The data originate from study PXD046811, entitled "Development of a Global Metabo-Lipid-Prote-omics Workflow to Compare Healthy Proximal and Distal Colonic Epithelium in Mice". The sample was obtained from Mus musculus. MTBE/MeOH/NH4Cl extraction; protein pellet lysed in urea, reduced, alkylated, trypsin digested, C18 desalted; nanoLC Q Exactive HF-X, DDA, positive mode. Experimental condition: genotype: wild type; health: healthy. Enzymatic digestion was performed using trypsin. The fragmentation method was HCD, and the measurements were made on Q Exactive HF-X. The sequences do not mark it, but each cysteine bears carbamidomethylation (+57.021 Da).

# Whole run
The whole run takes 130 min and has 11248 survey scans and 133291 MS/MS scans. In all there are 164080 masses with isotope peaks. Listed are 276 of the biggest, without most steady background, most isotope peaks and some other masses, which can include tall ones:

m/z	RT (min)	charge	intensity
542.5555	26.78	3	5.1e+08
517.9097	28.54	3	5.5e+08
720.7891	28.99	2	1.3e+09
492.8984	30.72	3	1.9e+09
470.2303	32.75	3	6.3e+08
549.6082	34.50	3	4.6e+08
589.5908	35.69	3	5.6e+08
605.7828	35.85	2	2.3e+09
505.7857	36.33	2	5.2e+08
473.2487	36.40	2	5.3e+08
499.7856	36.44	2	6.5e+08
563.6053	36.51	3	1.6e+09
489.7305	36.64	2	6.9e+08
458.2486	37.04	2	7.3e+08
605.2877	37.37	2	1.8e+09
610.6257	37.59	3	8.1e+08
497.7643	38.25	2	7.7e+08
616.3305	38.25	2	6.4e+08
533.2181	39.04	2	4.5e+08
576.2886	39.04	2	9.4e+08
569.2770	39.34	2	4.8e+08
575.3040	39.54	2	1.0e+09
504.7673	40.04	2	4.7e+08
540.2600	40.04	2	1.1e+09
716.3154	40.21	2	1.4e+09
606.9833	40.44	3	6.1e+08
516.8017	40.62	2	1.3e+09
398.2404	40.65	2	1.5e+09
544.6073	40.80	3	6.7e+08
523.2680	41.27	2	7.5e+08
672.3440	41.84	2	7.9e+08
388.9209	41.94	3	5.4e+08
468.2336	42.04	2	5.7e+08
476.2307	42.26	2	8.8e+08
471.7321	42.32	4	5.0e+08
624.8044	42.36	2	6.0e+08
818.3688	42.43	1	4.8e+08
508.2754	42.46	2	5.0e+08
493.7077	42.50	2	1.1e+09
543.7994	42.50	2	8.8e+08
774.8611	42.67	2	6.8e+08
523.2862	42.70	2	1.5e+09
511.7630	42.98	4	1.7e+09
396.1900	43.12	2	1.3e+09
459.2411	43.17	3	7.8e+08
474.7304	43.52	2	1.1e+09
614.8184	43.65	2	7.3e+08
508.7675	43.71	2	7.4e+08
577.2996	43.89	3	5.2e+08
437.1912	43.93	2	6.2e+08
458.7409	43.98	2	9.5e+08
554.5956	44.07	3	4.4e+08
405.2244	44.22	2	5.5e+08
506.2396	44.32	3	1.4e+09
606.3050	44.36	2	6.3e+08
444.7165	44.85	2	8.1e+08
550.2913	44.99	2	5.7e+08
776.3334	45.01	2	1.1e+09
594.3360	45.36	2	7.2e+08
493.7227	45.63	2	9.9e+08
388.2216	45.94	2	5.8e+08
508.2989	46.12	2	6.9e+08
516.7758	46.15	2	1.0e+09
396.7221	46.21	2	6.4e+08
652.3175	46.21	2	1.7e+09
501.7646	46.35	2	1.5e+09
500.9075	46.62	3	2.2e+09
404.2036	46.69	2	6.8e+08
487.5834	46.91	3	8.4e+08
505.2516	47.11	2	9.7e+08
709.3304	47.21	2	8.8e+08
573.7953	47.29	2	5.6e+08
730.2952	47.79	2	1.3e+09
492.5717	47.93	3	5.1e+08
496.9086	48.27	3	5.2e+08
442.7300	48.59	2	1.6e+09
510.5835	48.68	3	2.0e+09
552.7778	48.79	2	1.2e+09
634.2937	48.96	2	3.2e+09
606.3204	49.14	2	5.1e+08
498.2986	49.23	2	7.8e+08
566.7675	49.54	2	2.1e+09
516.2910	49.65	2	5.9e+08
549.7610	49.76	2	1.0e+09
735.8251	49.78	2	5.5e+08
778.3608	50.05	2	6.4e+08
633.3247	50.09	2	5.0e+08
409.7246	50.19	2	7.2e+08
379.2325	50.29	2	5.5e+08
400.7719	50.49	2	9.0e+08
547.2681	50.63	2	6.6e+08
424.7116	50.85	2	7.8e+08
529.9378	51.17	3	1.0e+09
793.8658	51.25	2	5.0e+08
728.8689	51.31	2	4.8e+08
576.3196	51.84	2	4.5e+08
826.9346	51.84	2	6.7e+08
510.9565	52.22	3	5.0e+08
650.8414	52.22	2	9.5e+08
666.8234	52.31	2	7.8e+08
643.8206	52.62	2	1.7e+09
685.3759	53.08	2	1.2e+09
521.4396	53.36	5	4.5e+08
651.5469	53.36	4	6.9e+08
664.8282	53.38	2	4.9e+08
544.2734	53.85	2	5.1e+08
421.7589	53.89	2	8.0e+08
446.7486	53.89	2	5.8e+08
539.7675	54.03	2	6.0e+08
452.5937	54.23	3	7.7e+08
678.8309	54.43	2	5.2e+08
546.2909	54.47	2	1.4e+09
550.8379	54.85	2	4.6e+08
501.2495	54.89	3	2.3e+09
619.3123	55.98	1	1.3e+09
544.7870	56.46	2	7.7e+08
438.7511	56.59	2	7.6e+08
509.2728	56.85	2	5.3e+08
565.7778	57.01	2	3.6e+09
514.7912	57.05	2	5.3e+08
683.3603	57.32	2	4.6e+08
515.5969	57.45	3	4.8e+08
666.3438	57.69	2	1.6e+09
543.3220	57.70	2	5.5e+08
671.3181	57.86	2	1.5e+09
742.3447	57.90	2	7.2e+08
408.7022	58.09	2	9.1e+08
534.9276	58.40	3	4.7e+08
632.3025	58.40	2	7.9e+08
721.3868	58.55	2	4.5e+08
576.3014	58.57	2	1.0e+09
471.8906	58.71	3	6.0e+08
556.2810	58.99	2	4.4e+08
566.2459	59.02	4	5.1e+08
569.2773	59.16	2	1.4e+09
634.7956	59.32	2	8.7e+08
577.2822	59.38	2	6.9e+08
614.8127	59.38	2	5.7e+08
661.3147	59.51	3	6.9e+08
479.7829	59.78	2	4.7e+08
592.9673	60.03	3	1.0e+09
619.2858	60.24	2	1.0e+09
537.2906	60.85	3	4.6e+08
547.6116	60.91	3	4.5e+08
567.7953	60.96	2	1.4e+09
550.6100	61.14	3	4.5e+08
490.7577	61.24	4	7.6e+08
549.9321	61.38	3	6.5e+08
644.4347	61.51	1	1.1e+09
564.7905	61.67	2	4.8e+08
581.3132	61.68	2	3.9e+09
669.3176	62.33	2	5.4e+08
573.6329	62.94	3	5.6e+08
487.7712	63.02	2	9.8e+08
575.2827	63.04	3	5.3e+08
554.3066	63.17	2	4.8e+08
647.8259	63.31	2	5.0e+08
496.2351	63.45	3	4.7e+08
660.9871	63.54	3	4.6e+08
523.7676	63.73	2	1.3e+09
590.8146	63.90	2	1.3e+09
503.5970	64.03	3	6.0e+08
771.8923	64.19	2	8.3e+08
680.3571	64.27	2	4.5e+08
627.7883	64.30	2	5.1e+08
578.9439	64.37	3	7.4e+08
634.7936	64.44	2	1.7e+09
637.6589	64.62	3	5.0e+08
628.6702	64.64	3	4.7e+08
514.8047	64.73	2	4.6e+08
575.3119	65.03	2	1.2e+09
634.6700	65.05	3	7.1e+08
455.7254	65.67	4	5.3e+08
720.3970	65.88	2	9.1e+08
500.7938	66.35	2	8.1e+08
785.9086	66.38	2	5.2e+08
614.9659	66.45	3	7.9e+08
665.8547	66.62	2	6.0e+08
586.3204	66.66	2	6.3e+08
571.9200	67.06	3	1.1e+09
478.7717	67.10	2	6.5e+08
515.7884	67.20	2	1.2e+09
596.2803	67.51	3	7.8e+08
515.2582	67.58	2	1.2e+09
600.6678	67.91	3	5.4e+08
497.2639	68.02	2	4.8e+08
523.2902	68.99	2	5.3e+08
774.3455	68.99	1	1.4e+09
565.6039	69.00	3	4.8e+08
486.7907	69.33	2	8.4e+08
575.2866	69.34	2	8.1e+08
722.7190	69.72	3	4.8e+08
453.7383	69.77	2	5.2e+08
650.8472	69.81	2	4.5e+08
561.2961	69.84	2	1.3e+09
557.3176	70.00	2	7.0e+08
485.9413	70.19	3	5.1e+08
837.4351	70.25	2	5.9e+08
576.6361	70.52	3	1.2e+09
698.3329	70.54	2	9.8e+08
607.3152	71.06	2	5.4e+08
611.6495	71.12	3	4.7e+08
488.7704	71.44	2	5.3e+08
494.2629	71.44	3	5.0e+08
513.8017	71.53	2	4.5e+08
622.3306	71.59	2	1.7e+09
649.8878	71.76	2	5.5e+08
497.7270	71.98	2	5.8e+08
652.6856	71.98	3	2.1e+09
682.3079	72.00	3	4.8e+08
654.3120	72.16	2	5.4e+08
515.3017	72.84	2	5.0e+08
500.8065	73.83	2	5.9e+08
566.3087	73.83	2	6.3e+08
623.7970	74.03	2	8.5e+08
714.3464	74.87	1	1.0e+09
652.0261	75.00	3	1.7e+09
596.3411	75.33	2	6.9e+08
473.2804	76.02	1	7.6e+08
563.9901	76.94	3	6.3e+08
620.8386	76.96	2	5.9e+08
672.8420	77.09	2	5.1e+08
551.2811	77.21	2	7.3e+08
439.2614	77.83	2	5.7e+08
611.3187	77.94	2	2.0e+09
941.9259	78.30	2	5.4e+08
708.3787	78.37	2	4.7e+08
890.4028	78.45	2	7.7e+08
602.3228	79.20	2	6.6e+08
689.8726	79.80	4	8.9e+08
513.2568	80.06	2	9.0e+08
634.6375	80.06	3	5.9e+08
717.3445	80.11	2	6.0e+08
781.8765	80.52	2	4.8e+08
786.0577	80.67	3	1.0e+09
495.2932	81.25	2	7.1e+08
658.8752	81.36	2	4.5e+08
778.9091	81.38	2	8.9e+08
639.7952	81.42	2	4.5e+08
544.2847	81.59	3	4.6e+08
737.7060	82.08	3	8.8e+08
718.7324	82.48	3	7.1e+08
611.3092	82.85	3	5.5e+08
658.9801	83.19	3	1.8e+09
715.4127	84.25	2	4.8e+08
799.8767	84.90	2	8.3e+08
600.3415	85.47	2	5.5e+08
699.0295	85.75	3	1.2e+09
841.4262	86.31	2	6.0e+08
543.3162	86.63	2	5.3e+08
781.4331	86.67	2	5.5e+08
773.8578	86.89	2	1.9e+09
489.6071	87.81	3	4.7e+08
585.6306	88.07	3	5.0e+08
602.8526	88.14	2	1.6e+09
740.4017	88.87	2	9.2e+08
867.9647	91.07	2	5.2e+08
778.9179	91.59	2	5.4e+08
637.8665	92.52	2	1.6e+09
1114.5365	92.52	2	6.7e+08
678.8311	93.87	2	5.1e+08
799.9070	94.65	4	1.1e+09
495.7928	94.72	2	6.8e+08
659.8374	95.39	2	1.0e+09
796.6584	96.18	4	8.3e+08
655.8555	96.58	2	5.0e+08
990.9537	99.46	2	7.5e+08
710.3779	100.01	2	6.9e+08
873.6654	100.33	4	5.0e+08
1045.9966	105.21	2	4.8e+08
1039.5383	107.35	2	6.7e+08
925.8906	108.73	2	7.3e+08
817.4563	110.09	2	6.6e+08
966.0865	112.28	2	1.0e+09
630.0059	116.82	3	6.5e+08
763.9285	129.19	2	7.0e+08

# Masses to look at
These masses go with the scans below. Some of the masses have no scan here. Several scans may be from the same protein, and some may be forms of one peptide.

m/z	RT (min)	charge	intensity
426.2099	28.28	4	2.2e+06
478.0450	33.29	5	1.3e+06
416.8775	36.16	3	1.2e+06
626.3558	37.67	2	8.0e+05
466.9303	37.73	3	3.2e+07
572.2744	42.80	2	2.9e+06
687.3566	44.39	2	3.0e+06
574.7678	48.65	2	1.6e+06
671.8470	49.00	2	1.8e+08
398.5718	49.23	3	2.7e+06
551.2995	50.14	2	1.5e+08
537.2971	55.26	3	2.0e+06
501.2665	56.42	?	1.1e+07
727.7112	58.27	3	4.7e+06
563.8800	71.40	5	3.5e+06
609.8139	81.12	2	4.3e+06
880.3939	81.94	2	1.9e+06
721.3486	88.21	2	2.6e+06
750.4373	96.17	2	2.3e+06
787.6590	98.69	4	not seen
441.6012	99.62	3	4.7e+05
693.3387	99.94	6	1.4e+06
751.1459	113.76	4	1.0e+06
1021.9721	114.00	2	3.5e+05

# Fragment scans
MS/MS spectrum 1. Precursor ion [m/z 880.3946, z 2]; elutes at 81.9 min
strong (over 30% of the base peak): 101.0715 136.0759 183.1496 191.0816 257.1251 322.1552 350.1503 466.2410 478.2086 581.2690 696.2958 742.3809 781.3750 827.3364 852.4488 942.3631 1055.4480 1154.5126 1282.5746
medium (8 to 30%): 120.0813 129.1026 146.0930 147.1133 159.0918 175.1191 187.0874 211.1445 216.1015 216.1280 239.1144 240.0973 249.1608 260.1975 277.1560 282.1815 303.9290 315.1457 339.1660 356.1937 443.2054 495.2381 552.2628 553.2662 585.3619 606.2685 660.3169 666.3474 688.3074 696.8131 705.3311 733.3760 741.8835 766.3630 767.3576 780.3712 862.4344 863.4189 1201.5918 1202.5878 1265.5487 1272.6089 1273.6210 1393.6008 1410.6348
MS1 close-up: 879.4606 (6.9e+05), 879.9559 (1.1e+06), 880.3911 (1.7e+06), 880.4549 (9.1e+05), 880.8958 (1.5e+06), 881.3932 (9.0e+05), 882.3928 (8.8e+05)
Assignments:
* 175.1191 = y1
* 466.2410 = y3
* 581.2690 = y4
* 696.2958 = y5
* 827.3364 = y6
* 942.3631 = y7
* 1055.4480 = y8
* 1154.5126 = y9
* 1282.5746 = y10
* 1410.6348 = y11
* 350.1503 = b2
* 478.2086 = b3
* 606.2685 = b4
* 705.3311 = b5
* 1265.5487 = y10-NH3
* 1393.6008 = y11-NH3
* 696.8131 = y11-H2O++
* 688.3074 = b5-NH3
* 322.1552 = a2
* 257.1251 = internal QQ
* 315.1457 = internal WQ
* 356.1937 = internal QQV
* 443.2054 = internal WQQ
* 101.0715 = Q immonium
* 136.0759 = Y immonium
* 159.0918 = W immonium
Shortlist:
  YWQQVIDMN(deam)DYQR, 0.99

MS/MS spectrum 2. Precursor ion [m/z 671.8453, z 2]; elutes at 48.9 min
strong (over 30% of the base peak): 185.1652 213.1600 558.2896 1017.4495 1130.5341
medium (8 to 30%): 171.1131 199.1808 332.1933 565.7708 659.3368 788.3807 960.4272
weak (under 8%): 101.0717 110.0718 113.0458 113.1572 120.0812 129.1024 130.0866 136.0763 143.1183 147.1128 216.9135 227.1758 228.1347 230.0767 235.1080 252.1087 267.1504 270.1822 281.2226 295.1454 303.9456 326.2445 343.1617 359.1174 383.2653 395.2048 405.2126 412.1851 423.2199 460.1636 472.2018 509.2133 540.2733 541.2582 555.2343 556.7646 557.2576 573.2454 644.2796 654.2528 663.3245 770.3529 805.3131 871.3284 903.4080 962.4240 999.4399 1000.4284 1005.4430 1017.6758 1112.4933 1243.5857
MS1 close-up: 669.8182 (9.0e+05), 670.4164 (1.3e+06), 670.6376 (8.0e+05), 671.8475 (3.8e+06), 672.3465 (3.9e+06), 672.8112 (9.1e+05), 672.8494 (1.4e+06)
Assignments:
* 147.1128 = y1
* 332.1933 = y3
* 558.2896 = y5
* 659.3368 = y6
* 788.3807 = y7
* 903.4080 = y8
* 960.4272 = y9
* 1017.4495 = y10
* 1130.5341 = y11
* 565.7708 = y11++
* 213.1600 = b2
* 326.2445 = b3
* 383.2653 = b4
* 129.1024 = y1-H2O
* 130.0866 = y1-NH3
* 540.2733 = y5-H2O
* 541.2582 = y5-NH3
* 472.2018 = y9-NH3++
* 999.4399 = y10-H2O
* 1000.4284 = y10-NH3
* 556.7646 = y11-H2O++
* 557.2576 = y11-NH3++
* 185.1652 = a2
* 143.1183 = internal IG-CO
* 171.1131 = internal IG
* 199.1808 = internal LI-CO
* 227.1758 = internal LI
* 228.1347 = internal IGG
* 230.0767 = internal GGD
* 343.1617 = internal IGGD
* 359.1174 = internal GGDE
* 412.1851 = internal PEGQ
* 101.0717 = Q immonium
Shortlist:
  VLIGGDETPEGQK, 0.99

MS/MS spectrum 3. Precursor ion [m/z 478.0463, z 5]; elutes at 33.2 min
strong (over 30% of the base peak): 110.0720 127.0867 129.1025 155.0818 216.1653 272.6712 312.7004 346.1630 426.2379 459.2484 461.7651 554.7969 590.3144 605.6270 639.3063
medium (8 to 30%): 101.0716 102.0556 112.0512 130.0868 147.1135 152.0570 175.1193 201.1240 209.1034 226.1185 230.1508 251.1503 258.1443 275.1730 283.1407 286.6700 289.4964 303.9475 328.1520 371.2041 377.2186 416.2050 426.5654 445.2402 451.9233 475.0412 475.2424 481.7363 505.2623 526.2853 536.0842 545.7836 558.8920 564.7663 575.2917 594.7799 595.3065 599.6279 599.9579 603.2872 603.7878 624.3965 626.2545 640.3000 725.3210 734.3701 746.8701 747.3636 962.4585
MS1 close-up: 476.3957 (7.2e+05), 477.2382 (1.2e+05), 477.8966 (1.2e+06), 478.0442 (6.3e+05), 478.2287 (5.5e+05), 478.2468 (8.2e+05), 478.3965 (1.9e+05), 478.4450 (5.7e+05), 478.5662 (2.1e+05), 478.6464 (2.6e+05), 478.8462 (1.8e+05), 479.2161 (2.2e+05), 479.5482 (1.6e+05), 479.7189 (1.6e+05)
Assignments:
* 147.1135 = y1
* 275.1730 = y2
* 505.2623 = y4
* 734.3701 = y6
* 962.4585 = y8
* 481.7363 = y8++
* 545.7836 = y9++
* 746.8701 = y13++
* 605.6270 = y17+++
* 209.1034 = b2
* 346.1630 = b3
* 459.2484 = b4
* 286.6700 = b5++
* 747.3636 = b21+++
* 129.1025 = y1-H2O
* 130.0868 = y1-NH3
* 258.1443 = y2-NH3
* 328.1520 = b3-H2O
* 101.0716 = Q immonium
* 102.0556 = E immonium
* 110.0720 = H immonium
Shortlist:
  AHHLIGAGHSSEVKPMTQTEQK, 0.99

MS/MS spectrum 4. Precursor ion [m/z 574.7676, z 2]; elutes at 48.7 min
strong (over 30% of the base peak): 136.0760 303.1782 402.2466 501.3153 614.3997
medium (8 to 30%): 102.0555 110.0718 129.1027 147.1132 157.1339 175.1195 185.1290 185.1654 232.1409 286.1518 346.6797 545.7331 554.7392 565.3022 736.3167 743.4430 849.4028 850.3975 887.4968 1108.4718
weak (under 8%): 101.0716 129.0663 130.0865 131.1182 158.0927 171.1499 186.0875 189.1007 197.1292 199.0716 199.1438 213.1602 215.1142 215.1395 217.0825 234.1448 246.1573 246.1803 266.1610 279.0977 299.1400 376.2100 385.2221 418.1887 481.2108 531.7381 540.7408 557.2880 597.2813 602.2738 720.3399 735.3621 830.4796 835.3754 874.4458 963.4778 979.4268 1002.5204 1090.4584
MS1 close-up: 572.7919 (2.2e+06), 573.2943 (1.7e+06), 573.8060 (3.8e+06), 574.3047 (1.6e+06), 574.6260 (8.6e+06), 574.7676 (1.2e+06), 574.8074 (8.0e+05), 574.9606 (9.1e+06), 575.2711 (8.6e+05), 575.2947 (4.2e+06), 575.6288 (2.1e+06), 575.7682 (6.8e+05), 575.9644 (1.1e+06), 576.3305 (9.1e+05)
Assignments:
* 147.1132 = y1
* 246.1803 = y2
* 736.3167 = y6
* 849.4028 = y7
* 129.1027 = y1-H2O
* 130.0865 = y1-NH3
* 101.0716 = Q immonium
* 102.0555 = E immonium
Shortlist:
  GGGQLDEDMVK, 0.90
Another precursor seems to contribute: HKQYYDGSEIVVAGR (3+), giving y1 175.1195, y2 232.1409, b2 266.1610, y3 303.1782, y4 402.2466, y5 501.3153, y6 614.3997, y7 743.4430, b6 835.3754, y9 887.4968, b8 979.4268, y10 1002.5204, b9 1108.4718

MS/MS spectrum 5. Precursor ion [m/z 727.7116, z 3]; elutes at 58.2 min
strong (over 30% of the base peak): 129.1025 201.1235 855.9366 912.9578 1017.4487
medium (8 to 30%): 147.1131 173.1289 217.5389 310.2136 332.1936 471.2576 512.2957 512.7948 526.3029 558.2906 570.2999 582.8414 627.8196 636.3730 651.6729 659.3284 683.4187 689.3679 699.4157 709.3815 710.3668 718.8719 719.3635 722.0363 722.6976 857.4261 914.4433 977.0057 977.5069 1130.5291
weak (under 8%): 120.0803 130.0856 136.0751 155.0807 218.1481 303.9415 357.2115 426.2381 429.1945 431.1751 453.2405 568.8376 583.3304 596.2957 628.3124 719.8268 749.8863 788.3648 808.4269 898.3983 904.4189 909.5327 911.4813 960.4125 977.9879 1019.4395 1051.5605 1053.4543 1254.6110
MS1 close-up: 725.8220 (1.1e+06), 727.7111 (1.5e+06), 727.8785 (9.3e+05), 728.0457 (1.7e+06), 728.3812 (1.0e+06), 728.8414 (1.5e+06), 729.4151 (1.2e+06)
Relative to scan 2, the neutral mass is about 838.44 Da heavier. Recurring here: scan 2's y1, y3, y5, y6, y7, y9, y10 and y11.
Assignments:
* 147.1131 = y1
* 332.1936 = y3
* 558.2906 = y5
* 659.3284 = y6
* 788.3648 = y7
* 960.4125 = y9
* 1017.4487 = y10
* 1130.5291 = y11
* 749.8863 = y14++
* 855.9366 = y16++
* 912.9578 = y17++
* 977.0057 = y18++
* 651.6729 = y18+++
* 689.3679 = y19+++
* 357.2115 = b3
* 471.2576 = b4
* 526.3029 = b9++
* 582.8414 = b10++
* 129.1025 = y1-H2O
* 130.0856 = y1-NH3
* 453.2405 = b4-H2O
* 201.1235 = a2
* 722.0363 = precursor-NH3+++
* 977.5069 = y18++ iso1
Shortlist:
  DLKNPDRVLIGGDETPEGQK, 0.99

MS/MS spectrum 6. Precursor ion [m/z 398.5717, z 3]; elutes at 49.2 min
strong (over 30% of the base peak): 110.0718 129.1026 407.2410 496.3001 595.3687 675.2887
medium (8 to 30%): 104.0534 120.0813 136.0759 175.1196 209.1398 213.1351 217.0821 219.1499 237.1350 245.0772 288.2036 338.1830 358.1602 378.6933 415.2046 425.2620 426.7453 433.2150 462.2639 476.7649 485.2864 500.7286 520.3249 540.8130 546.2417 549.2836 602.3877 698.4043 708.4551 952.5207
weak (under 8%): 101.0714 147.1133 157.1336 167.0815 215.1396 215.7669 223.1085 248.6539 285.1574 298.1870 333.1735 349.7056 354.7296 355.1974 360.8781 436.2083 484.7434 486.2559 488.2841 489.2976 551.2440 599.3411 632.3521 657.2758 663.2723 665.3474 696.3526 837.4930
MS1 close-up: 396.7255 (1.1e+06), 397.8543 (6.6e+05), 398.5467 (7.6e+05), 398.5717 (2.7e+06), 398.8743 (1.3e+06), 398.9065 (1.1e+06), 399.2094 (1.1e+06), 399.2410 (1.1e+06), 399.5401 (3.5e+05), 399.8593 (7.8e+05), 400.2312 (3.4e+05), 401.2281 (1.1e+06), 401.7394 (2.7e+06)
Assignments:
* 175.1196 = y1
* 288.2036 = y2
* 425.2620 = y3
* 213.1351 = y3++
* 496.3001 = y4
* 248.6539 = y4++
* 595.3687 = y5
* 298.1870 = y5++
* 708.4551 = y6
* 354.7296 = y6++
* 837.4930 = y7
* 952.5207 = y8
* 476.7649 = y8++
* 540.8130 = y9++
* 360.8781 = y9+++
* 486.2559 = b4
* 599.3411 = b5
* 698.4043 = b6
* 349.7056 = b6++
* 358.1602 = internal DEI
* 110.0718 = H immonium
Shortlist:
  LKDEIVAHLR, 0.99

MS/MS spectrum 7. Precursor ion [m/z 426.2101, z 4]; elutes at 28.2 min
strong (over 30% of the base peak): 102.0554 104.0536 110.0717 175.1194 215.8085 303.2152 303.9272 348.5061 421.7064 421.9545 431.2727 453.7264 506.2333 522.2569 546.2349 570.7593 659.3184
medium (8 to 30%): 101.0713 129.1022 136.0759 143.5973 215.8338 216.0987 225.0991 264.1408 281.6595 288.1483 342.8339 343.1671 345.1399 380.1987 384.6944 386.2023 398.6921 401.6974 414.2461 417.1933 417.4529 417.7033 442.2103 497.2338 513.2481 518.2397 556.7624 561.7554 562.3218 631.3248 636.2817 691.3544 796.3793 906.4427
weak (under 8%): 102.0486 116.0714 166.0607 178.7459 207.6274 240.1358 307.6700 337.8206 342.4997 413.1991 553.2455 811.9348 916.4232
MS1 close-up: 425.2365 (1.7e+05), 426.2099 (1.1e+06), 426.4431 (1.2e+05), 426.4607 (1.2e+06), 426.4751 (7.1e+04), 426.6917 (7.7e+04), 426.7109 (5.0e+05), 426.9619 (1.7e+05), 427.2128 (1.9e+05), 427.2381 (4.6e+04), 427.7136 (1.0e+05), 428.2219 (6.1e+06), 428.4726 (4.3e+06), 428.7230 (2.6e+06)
Assignments:
* 175.1194 = y1
* 303.2152 = y2
* 431.2727 = y3
* 562.3218 = y4
* 281.6595 = y4++
* 691.3544 = y5
* 906.4427 = y7
* 453.7264 = y7++
* 522.2569 = y8++
* 348.5061 = y8+++
* 386.2023 = y9+++
* 288.1483 = b2
* 417.1933 = b3
* 546.2349 = b4
* 659.3184 = b5
* 796.3793 = b6
* 398.6921 = b6++
* 442.2103 = b7++
* 506.2333 = b8++
* 570.7593 = b9++
* 636.2817 = b10++
* 143.5973 = y2-NH3++
* 414.2461 = y3-NH3
* 207.6274 = y3-NH3++
* 401.6974 = y6-NH3++
* 513.2481 = y8-H2O++
* 497.2338 = b8-H2O++
* 561.7554 = b9-H2O++
* 518.2397 = a4
* 631.3248 = a5
* 421.7064 = precursor-H2O++++
* 421.9545 = precursor-NH3++++
* 216.0987 = internal SQ
* 225.0991 = internal HS
* 345.1399 = internal SQE
* 101.0713 = Q immonium
* 102.0554 = E immonium
* 104.0536 = M immonium
* 110.0717 = H immonium
Shortlist:
  RMEELHSQEMQKR, 0.99

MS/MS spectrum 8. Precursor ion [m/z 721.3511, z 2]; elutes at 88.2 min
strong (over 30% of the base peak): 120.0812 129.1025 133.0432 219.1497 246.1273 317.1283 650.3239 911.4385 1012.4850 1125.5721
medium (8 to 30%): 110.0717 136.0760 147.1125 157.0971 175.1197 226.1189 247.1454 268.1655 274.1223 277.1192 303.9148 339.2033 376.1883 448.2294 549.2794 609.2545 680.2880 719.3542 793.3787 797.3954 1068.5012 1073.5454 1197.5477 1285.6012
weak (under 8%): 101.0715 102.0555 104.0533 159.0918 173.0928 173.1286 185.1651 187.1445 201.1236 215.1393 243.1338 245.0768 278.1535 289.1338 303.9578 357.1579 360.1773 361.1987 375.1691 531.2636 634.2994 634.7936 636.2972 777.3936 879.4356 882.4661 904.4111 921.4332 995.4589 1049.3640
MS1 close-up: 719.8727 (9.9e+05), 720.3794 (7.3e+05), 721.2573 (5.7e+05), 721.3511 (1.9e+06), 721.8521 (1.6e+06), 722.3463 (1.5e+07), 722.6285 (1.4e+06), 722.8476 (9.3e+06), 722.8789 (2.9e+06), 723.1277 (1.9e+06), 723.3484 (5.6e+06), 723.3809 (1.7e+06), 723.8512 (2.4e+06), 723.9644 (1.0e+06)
Assignments:
* 175.1197 = y1
* 361.1987 = y2
* 448.2294 = y3
* 549.2794 = y4
* 650.3239 = y5
* 797.3954 = y6
* 911.4385 = y7
* 1012.4850 = y8
* 1125.5721 = y9
* 1285.6012 = y10
* 157.0971 = b2
* 317.1283 = b3
* 531.2636 = b5
* 995.4589 = y8-NH3
* 634.2994 = y10-H2O++
* 634.7936 = y10-NH3++
* 129.1025 = a2
* 289.1338 = a3
* 187.1445 = internal IT-CO
* 215.1393 = internal IT
* 246.1273 = internal CI-CO
* 274.1223 = internal CI
* 357.1579 = internal CIT-H2O
* 375.1691 = internal CIT
* 120.0812 = F immonium
* 133.0432 = C(cam) immonium
* 159.0918 = W immonium
Shortlist:
  GVCITNFTTSWR, 0.99
Another precursor seems to contribute: VFEFQLASEDMK (2+), giving y1 147.1125, b2 247.1454, y2 278.1535, b3 376.1883, y5 609.2545, y6 680.2880, y7 793.3787, y8 921.4332, y9 1068.5012, y10 1197.5477

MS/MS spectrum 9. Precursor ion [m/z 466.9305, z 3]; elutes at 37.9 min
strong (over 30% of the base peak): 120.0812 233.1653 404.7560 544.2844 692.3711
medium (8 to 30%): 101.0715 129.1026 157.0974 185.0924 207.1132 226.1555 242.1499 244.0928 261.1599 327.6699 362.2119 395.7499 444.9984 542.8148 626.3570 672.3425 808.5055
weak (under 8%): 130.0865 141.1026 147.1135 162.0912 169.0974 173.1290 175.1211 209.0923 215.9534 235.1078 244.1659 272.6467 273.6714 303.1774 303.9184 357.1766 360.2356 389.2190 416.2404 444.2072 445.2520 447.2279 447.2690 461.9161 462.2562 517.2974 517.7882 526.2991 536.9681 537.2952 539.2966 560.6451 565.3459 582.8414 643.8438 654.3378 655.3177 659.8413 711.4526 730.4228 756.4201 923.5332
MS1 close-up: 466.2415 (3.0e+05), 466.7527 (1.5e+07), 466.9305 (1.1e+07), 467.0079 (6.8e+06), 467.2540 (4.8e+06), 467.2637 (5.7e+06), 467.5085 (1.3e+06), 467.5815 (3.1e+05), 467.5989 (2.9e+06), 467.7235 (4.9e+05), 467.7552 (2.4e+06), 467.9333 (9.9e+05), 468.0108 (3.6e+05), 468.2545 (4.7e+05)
Assignments:
* 147.1135 = y1
* 244.1659 = y2
* 711.4526 = y6
* 808.5055 = y7
* 404.7560 = y7++
* 923.5332 = y8
* 526.2991 = y9++
* 582.8414 = y10++
* 626.3570 = y11++
* 235.1078 = b2
* 129.1026 = y1-H2O
* 130.0865 = y1-NH3
* 226.1555 = y2-H2O
* 517.2974 = y9-H2O++
* 517.7882 = y9-NH3++
* 207.1132 = a2
* 357.1766 = internal LQD
* 444.2072 = internal SLQD
* 565.3459 = internal PPNKK
* 101.0715 = Q immonium
* 120.0812 = F immonium
Shortlist:
  FSLQDPPNKKPK, 0.99

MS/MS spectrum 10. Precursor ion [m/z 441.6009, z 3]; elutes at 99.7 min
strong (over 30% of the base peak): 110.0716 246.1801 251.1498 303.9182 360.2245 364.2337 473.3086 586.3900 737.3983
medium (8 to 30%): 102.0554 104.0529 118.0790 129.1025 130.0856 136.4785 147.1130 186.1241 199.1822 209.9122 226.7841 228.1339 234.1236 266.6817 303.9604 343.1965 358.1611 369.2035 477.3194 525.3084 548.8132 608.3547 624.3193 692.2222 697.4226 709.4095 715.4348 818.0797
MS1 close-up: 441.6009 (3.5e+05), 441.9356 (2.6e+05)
Assignments:
* 147.1130 = y1
* 246.1801 = y2
* 360.2245 = y3
* 473.3086 = y4
* 586.3900 = y5
* 715.4348 = y6
* 548.8132 = y9++
* 364.2337 = b3
* 477.3194 = b4
* 608.3547 = b5
* 737.3983 = b6
* 369.2035 = b6++
* 129.1025 = y1-H2O
* 130.0856 = y1-NH3
* 343.1965 = y3-NH3
* 697.4226 = y6-H2O
* 199.1822 = a2
* 709.4095 = a6
* 228.1339 = internal LN
* 251.1498 = internal LH
* 102.0554 = E immonium
* 104.0529 = M immonium
* 110.0716 = H immonium
Shortlist:
  LLHLMEILNVK, 0.99

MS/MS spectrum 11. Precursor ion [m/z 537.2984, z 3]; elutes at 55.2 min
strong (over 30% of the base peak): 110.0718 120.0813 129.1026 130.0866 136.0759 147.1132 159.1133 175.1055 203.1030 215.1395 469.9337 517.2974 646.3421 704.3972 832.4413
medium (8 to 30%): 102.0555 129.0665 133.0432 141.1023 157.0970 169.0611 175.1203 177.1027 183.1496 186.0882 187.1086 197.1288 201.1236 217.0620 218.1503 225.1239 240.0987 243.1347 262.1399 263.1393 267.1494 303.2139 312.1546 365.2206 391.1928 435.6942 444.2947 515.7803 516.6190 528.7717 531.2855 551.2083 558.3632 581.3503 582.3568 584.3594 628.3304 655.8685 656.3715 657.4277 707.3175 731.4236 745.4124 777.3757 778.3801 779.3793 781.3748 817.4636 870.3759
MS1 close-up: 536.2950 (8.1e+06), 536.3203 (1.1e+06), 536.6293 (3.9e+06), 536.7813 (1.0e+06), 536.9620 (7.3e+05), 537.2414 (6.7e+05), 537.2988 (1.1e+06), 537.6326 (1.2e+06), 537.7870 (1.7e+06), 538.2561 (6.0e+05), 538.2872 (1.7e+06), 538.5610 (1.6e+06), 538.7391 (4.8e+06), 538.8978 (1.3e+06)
Assignments:
* 147.1132 = y1
* 262.1399 = y2
* 655.8685 = y11++
* 704.3972 = y12++
* 469.9337 = y12+++
* 203.1030 = b2
* 781.3748 = b7
* 391.1928 = b7++
* 129.1026 = y1-H2O
* 130.0866 = y1-NH3
* 175.1055 = a2
* 102.0555 = E immonium
* 110.0718 = H immonium
* 656.3715 = y11++ iso1
Shortlist:
  TTPTDKHIEVLIDK, 0.90

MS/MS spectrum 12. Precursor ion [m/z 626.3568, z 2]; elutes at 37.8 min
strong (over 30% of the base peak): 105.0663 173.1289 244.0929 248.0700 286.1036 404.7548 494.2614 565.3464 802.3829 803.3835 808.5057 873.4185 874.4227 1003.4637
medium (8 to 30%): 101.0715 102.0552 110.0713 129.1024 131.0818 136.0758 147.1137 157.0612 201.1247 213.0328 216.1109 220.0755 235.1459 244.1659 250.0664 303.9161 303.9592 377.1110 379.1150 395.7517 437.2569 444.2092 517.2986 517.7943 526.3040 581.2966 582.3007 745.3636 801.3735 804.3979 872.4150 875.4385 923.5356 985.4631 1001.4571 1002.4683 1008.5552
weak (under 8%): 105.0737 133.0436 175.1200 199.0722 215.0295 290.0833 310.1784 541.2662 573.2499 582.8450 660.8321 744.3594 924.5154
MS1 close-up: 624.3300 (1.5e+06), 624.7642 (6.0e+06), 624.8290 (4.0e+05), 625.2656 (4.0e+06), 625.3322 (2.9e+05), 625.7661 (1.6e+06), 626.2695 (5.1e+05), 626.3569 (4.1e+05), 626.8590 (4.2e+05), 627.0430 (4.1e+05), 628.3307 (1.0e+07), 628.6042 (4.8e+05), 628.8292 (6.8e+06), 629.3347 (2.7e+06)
Compared with scan 9, the neutral mass is about 147.07 Da lighter. Shared peaks include scan 9's y1, y2, y7, y7++, y8, y9++ and y10++.
Assignments:
* 147.1137 = y1
* 244.1659 = y2
* 808.5057 = y7
* 404.7548 = y7++
* 923.5356 = y8
* 526.3040 = y9++
* 582.8450 = y10++
* 201.1247 = b2
* 444.2092 = b4
* 541.2662 = b5
* 1008.5552 = b9
* 129.1024 = y1-H2O
* 517.2986 = y9-H2O++
* 517.7943 = y9-NH3++
* 173.1289 = a2
* 437.2569 = internal PPNK
* 565.3464 = internal PPNKK
* 101.0715 = Q immonium
Shortlist:
  SLQDPPNKKPK, 0.99

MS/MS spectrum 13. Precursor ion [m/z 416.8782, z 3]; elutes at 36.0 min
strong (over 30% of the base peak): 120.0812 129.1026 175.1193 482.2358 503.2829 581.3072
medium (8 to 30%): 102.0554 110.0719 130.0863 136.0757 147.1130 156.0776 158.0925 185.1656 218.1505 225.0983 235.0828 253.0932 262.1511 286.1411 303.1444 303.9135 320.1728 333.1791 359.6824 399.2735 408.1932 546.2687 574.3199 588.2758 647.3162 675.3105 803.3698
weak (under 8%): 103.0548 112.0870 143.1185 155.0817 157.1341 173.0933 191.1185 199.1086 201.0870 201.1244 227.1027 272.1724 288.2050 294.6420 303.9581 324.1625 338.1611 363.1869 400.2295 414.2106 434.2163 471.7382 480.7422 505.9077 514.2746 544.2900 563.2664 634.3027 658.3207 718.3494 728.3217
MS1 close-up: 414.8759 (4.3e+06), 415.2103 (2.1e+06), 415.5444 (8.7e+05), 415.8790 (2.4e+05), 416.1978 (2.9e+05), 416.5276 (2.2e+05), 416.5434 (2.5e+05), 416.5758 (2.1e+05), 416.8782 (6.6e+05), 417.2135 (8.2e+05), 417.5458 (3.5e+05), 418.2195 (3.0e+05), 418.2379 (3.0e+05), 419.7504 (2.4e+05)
Assignments:
* 147.1130 = y1
* 218.1505 = y2
* 333.1791 = y3
* 503.2829 = y5
* 574.3199 = y6
* 320.1728 = b2
* 546.2687 = b4
* 675.3105 = b5
* 338.1611 = b5++
* 803.3698 = b7
* 129.1026 = y1-H2O
* 130.0863 = y1-NH3
* 201.1244 = y2-NH3
* 408.1932 = y8-NH3++
* 303.1444 = b2-NH3
* 647.3162 = a5
* 286.1411 = internal GID
* 102.0554 = E immonium
* 112.0870 = R-NH3 immonium
* 136.0757 = Y immonium
Shortlist:
  YRPEEAGIDAK, 0.99

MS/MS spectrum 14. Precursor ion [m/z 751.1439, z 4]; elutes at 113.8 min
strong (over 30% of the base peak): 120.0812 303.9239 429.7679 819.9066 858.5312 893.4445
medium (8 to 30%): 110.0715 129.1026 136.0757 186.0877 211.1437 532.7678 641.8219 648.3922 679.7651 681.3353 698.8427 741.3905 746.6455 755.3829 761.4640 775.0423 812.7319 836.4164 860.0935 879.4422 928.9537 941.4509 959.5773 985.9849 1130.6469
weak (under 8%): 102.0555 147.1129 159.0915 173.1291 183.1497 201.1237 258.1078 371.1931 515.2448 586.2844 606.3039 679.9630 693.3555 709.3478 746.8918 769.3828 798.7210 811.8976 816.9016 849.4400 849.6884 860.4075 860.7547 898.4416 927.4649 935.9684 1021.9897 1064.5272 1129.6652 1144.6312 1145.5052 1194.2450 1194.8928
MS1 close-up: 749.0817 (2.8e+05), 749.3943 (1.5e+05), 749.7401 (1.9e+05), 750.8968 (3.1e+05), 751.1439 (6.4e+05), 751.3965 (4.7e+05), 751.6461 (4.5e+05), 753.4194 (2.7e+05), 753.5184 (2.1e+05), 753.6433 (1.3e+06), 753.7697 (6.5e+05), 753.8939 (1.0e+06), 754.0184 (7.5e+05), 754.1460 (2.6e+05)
Assignments:
* 147.1129 = y1
* 648.3922 = y6
* 858.5312 = y8
* 429.7679 = y8++
* 959.5773 = y9
* 741.3905 = b6
* 927.4649 = b7
* 1064.5272 = b8
* 532.7678 = b8++
* 606.3039 = b9++
* 641.8219 = b10++
* 698.8427 = b11++
* 755.3829 = b12++
* 819.9066 = b13++
* 893.4445 = b14++
* 928.9537 = b15++
* 985.9849 = b16++
* 681.3353 = b17+++
* 129.1026 = y1-H2O
* 746.6455 = precursor-NH3++++
* 173.1291 = internal LS-CO
* 183.1497 = internal PL-CO
* 186.0877 = internal AN
* 201.1237 = internal LS
* 211.1437 = internal PL
* 102.0555 = E immonium
* 110.0715 = H immonium
* 120.0812 = F immonium
* 159.0915 = W immonium
* 746.8918 = precursor-NH3++++ iso1
Shortlist:
  DRQILDWHFANLEFANATPLSTLSLK isolated at M+1, 0.50
  DRQILDWHFANLEFAN(deam)ATPLSTLSLK, 0.30
  something unlisted, 0.20

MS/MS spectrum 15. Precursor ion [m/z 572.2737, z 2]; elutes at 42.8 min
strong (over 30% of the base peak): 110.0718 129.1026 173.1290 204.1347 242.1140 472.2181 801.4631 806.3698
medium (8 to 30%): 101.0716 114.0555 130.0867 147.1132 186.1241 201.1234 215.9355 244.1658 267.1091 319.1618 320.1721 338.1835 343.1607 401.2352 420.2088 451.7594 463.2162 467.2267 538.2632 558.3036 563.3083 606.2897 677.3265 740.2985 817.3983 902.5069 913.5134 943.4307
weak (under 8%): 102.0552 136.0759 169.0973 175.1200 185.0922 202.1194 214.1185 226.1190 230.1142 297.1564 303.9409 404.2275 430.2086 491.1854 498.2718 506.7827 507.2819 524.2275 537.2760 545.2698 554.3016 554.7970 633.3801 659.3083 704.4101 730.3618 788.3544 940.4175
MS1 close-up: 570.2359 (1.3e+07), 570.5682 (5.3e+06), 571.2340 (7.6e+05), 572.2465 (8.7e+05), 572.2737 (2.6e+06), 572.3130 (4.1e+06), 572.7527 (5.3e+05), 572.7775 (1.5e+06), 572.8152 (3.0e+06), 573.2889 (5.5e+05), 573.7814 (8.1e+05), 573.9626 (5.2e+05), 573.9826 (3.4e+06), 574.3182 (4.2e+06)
Assignments:
* 147.1132 = y1
* 204.1347 = y2
* 319.1618 = y3
* 740.2985 = y6
* 404.2275 = b3
* 940.4175 = b7
* 129.1026 = y1-H2O
* 130.0867 = y1-NH3
* 186.1241 = y2-H2O
* 102.0552 = E immonium
* 136.0759 = Y immonium
Shortlist:
  KM(ox)KEYEDGK, 0.90

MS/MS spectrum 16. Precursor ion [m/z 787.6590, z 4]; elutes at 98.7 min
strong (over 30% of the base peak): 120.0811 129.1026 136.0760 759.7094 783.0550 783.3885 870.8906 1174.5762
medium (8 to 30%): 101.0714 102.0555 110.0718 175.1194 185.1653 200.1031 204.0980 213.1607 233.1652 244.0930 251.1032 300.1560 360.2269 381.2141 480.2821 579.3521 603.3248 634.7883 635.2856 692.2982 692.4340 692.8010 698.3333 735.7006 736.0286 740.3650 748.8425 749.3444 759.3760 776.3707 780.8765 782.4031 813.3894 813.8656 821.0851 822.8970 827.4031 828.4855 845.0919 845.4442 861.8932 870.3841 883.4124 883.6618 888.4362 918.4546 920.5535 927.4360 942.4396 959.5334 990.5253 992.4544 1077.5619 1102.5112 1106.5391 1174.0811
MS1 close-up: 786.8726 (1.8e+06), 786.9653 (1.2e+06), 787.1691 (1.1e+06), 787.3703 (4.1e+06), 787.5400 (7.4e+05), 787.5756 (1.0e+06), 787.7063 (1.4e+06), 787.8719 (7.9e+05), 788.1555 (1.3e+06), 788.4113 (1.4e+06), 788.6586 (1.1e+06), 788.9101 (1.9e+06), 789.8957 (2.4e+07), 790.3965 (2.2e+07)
Assignments:
* 381.2141 = y3
* 480.2821 = y4
* 579.3521 = y5
* 692.4340 = y6
* 920.5535 = y8
* 129.1026 = y1-H2O
* 110.0718 = H immonium
* 120.0811 = F immonium
* 136.0760 = Y immonium
Shortlist:
  KGDHYVLNGNKFWITNGPDADILVVYAK, 0.60
  something unlisted, 0.40

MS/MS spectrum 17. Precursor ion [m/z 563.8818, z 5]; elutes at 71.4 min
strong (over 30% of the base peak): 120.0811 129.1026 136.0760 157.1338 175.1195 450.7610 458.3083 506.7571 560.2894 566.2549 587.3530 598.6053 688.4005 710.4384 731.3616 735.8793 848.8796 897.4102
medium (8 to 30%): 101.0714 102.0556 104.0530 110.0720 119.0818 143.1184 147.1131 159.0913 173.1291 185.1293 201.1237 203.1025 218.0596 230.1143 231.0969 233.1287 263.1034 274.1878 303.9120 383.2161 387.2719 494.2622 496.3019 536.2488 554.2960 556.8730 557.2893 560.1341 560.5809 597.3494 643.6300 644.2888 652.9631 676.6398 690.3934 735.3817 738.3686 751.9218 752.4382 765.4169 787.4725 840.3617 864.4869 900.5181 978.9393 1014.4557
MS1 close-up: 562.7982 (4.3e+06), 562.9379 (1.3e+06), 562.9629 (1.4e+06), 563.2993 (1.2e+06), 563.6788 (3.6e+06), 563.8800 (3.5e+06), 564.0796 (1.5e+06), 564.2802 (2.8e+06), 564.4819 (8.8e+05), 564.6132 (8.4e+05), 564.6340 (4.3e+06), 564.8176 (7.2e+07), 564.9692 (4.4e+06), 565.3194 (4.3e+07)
Assignments: no ion series assigned
Shortlist: unidentified

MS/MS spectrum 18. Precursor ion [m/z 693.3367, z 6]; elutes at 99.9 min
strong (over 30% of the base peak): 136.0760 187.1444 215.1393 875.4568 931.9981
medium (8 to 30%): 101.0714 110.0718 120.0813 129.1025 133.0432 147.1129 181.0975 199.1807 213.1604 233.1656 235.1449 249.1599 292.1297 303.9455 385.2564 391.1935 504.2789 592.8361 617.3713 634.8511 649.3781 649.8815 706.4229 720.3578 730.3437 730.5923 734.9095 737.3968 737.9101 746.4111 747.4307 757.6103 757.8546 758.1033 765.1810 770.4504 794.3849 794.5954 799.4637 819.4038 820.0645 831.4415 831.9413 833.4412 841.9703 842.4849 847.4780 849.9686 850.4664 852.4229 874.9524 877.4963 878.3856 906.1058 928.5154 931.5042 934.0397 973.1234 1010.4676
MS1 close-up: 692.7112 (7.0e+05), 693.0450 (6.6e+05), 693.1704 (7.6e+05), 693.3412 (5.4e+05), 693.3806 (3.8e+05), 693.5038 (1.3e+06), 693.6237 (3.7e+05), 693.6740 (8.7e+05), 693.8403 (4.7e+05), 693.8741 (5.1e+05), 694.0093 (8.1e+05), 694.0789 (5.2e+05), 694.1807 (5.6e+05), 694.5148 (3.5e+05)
Assignments:
* 147.1129 = y1
* 850.4664 = y7
* 819.4038 = y20+++
* 852.4229 = y21+++
* 720.3578 = b6
* 833.4412 = b7
* 973.1234 = b24+++
* 129.1025 = y1-H2O
* 928.5154 = b8-H2O
* 235.1449 = a2
* 101.0714 = Q immonium
* 110.0718 = H immonium
* 120.0813 = F immonium
* 133.0432 = C(cam) immonium
* 136.0760 = Y immonium
Shortlist:
  VYTLQDLLYQSDCVSLHCNLNEHNHHLINDFTIK isolated at M+1, 0.20
  VYTLQDLLYQSDCVSLHCN(deam)LNEHNHHLINDFTIK, 0.10
  VYTLQDLLYQSDCVSLHCNLN(deam)EHNHHLINDFTIK, 0.10
  VYTLQDLLYQSDCVSLHCNLNEHN(deam)HHLINDFTIK, 0.10
  something unlisted, 0.50

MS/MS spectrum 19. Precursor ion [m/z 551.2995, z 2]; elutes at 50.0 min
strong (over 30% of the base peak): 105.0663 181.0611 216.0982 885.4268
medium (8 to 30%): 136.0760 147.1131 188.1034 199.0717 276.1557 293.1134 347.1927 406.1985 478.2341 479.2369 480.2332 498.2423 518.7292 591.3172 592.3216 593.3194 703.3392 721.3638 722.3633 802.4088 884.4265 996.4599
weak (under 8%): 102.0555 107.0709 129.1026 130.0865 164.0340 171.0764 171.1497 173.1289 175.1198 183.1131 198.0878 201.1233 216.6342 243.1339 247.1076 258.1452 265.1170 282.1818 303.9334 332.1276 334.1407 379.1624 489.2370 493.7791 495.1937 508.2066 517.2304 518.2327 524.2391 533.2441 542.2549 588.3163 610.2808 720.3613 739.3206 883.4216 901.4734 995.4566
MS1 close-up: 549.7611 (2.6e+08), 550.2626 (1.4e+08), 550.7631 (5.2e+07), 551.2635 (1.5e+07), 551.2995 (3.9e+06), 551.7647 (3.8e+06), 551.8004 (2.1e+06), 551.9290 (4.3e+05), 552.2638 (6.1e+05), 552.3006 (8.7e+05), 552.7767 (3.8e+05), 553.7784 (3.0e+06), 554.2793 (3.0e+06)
Assignments:
* 175.1198 = y1
* 489.2370 = y4
* 588.3163 = y5
* 703.3392 = y6
* 802.4088 = y7
* 901.4734 = y8
* 201.1233 = b2
* 183.1131 = b2-H2O
* 282.1818 = b3-H2O
* 173.1289 = a2
* 102.0555 = E immonium
Shortlist:
  VTVVDVNEAR, 0.90
Another precursor seems to contribute: SQYEIMAEK (2+), giving y1 147.1131, b2 216.0982, y2 276.1557, y3 347.1927, b3 379.1624, y4 478.2341, b4 508.2066, y5 591.3172, y6 720.3613, y7 883.4216

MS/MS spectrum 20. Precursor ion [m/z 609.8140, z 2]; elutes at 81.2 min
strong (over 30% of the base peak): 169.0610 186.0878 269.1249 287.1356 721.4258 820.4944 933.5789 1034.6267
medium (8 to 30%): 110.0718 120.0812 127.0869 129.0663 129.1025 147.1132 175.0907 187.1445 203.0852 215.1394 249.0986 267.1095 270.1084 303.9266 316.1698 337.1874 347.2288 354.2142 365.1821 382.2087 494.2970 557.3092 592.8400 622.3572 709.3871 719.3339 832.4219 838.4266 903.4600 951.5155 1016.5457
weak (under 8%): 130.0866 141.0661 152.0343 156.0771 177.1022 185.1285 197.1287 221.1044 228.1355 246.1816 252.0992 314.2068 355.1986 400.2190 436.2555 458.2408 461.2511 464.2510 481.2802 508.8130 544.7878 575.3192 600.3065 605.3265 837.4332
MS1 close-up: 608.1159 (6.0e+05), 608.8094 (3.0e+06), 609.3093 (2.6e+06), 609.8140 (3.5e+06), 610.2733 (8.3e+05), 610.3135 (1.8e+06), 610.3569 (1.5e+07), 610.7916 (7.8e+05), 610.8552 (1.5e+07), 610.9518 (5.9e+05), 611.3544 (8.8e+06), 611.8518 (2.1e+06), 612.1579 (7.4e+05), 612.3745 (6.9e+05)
Assignments:
* 147.1132 = y1
* 461.2511 = y3
* 719.3339 = y5
* 832.4219 = y6
* 903.4600 = y7
* 1016.5457 = y8
* 203.0852 = b2
* 316.1698 = b3
* 129.1025 = y1-H2O
* 130.0866 = y1-NH3
* 175.0907 = a2
Shortlist:
  AMLAIEEWQK, 0.90
Another precursor seems to contribute: GQTLVVQFTVK (2+), giving b2 186.0878, y2 246.1816, b3 287.1356, y3 347.2288, b4 400.2190, y4 494.2970, y5 622.3572, y6 721.4258, y7 820.4944, y8 933.5789, y9 1034.6267

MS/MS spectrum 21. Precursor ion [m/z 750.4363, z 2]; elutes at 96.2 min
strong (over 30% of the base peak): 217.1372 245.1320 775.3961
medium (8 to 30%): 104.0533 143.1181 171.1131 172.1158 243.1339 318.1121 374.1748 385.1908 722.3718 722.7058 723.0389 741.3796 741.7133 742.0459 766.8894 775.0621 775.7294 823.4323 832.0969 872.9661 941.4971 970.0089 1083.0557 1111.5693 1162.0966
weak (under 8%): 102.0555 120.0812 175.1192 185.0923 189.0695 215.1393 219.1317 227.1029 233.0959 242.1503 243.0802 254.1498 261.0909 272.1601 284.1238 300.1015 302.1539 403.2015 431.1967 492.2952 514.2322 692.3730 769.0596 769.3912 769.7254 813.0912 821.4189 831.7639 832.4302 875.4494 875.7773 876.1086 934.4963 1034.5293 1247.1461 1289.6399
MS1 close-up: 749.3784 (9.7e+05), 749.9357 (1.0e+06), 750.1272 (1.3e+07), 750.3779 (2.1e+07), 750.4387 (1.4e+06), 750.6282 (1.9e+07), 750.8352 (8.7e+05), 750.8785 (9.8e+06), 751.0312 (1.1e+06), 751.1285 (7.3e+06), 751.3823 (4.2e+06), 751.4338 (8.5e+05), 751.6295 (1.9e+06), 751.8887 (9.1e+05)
Assignments:
* 175.1192 = y1
* 245.1320 = b2
* 302.1539 = b3
* 431.1967 = b4
* 514.2322 = b5-H2O
* 217.1372 = a2
* 403.2015 = a4
* 300.1015 = internal MGE-H2O
* 318.1121 = internal MGE
* 102.0555 = E immonium
* 104.0533 = M immonium
Shortlist:
  IMGETLKDPVIKR, 0.90

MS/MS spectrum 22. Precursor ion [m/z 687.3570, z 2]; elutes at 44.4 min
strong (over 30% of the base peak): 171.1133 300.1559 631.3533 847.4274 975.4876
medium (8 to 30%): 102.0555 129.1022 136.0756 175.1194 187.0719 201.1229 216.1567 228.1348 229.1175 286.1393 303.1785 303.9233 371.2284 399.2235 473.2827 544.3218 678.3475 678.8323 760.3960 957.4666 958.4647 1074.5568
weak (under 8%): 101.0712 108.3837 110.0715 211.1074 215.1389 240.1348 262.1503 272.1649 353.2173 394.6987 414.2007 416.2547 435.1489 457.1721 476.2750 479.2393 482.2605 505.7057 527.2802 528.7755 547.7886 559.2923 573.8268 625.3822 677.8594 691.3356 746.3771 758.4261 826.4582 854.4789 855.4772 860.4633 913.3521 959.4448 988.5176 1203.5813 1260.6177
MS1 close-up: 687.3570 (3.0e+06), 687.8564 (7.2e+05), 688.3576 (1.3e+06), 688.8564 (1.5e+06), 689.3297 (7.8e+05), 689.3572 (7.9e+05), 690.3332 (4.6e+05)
Assignments:
* 175.1194 = y1
* 303.1785 = y2
* 473.2827 = y4
* 544.3218 = y5
* 631.3533 = y6
* 760.3960 = y7
* 847.4274 = y8
* 975.4876 = y9
* 1074.5568 = y10
* 1260.6177 = y12
* 171.1133 = b2
* 300.1559 = b3
* 399.2235 = b4
* 527.2802 = b5
* 479.2393 = y9-H2O++
* 528.7755 = y10-H2O++
* 371.2284 = a4
* 678.3475 = precursor-H2O++
* 187.0719 = internal GE
* 201.1229 = internal EV-CO
* 211.1074 = internal EV-H2O
* 228.1348 = internal VQ
* 229.1175 = internal EV
* 286.1393 = internal GEV
* 414.2007 = internal GEVQ
* 101.0712 = Q immonium
* 102.0555 = E immonium
Shortlist:
  LGEVQSESAGIQR, 0.99

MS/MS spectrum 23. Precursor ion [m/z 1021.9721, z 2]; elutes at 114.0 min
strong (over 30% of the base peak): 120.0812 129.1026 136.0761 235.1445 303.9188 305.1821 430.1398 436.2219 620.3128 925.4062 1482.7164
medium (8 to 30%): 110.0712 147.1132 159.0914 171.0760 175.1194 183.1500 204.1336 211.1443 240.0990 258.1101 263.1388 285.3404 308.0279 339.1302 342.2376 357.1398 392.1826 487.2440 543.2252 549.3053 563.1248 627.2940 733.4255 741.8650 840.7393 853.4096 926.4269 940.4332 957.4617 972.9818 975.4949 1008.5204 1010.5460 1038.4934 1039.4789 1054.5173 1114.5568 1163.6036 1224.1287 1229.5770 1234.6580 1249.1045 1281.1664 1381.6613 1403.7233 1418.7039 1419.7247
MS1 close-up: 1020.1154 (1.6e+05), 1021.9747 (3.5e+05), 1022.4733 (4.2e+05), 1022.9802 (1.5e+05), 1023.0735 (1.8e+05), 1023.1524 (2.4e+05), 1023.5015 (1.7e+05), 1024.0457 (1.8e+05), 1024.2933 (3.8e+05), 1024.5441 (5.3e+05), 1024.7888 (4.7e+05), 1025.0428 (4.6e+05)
Assignments:
* 147.1132 = y1
* 204.1336 = y2
* 305.1821 = y3
* 436.2219 = y4
* 549.3053 = y5
* 733.4255 = y7
* 1163.6036 = y11
* 1381.6613 = y13
* 1482.7164 = y14
* 741.8650 = y14++
* 129.1026 = y1-H2O
* 430.1398 = b4-H2O
* 543.2252 = b5-H2O
Shortlist:
  ADCTITM(ox)ADSDLLALMTGK, 0.90

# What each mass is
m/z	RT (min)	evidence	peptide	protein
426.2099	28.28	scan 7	RMEELHSQEMQKR	Sfpq
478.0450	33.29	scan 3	AHHLIGAGHSSEVKPMTQTEQK	Ifih1
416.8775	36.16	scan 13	YRPEEAGIDAK	Plekha5
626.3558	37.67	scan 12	SLQDPPNKKPK	Ugdh
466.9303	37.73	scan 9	FSLQDPPNKKPK	Ugdh
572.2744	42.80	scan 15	KM(ox)KEYEDGK	Dnah10
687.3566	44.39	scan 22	LGEVQSESAGIQR	Plekha5
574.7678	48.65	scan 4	GGGQLDEDMVK	Msln
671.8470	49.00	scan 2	VLIGGDETPEGQK	Ugdh
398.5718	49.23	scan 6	LKDEIVAHLR	Ndufaf1
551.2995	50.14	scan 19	VTVVDVNEAR	Ugdh
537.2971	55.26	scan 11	TTPTDKHIEVLIDK	Scp2
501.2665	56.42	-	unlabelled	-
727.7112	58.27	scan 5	DLKNPDRVLIGGDETPEGQK	Ugdh
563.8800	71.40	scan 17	unlabelled	-
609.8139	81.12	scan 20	AMLAIEEWQK	Ehbp1l1
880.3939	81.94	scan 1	YWQQVIDMN(deam)DYQR	Ugdh
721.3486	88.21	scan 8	GVCITNFTTSWR	Ehbp1l1
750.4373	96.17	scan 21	IMGETLKDPVIKR	Dnah10
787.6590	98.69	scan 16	KGDHYVLNGNKFWITNGPDADILVVYAK (uncertain)	Ivd, if the peptide is right
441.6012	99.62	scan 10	LLHLMEILNVK	Impact
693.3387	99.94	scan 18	VYTLQDLLYQSDCVSLHCNLNEHNHHLINDFTIK isolated at M+1 (only a guess)	Ctbp2, if the peptide is right
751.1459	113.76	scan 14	DRQILDWHFANLEFANATPLSTLSLK isolated at M+1 (uncertain)	Kdm1a, if the peptide is right
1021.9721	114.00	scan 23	ADCTITM(ox)ADSDLLALMTGK	Scp2

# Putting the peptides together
- Scans 1, 2, 5, 9, 12 and 19: 6 peptides of UDP-glucose 6-dehydrogenase (Ugdh, O70475). These scans cover residues 32-41, 171-190, 299-311 and 481-492 of its 493 residues.
- Scans 8 and 20: 2 peptides of EH domain-binding protein 1-like protein 1 (Ehbp1l1, Q99MS7). These scans cover residues 1230-1241 and 1640-1649 of its 1716 residues.
- Scans 11 and 23: 2 peptides of Sterol carrier protein 2 (Scp2, P32020). These scans cover residues 137-150 and 493-511 of its 547 residues.
- Scans 13 and 22: 2 peptides of Pleckstrin homology domain containing, family A member 5 (Plekha5, E9Q6H8). These scans cover residues 731-741 and 846-858 of its 1269 residues.
- Scans 15 and 21: 2 peptides of Dynein, axonemal, heavy chain 10 (Dnah10, D3YYQ8). These scans cover residues 734-742 and 1637-1649 of its 4591 residues.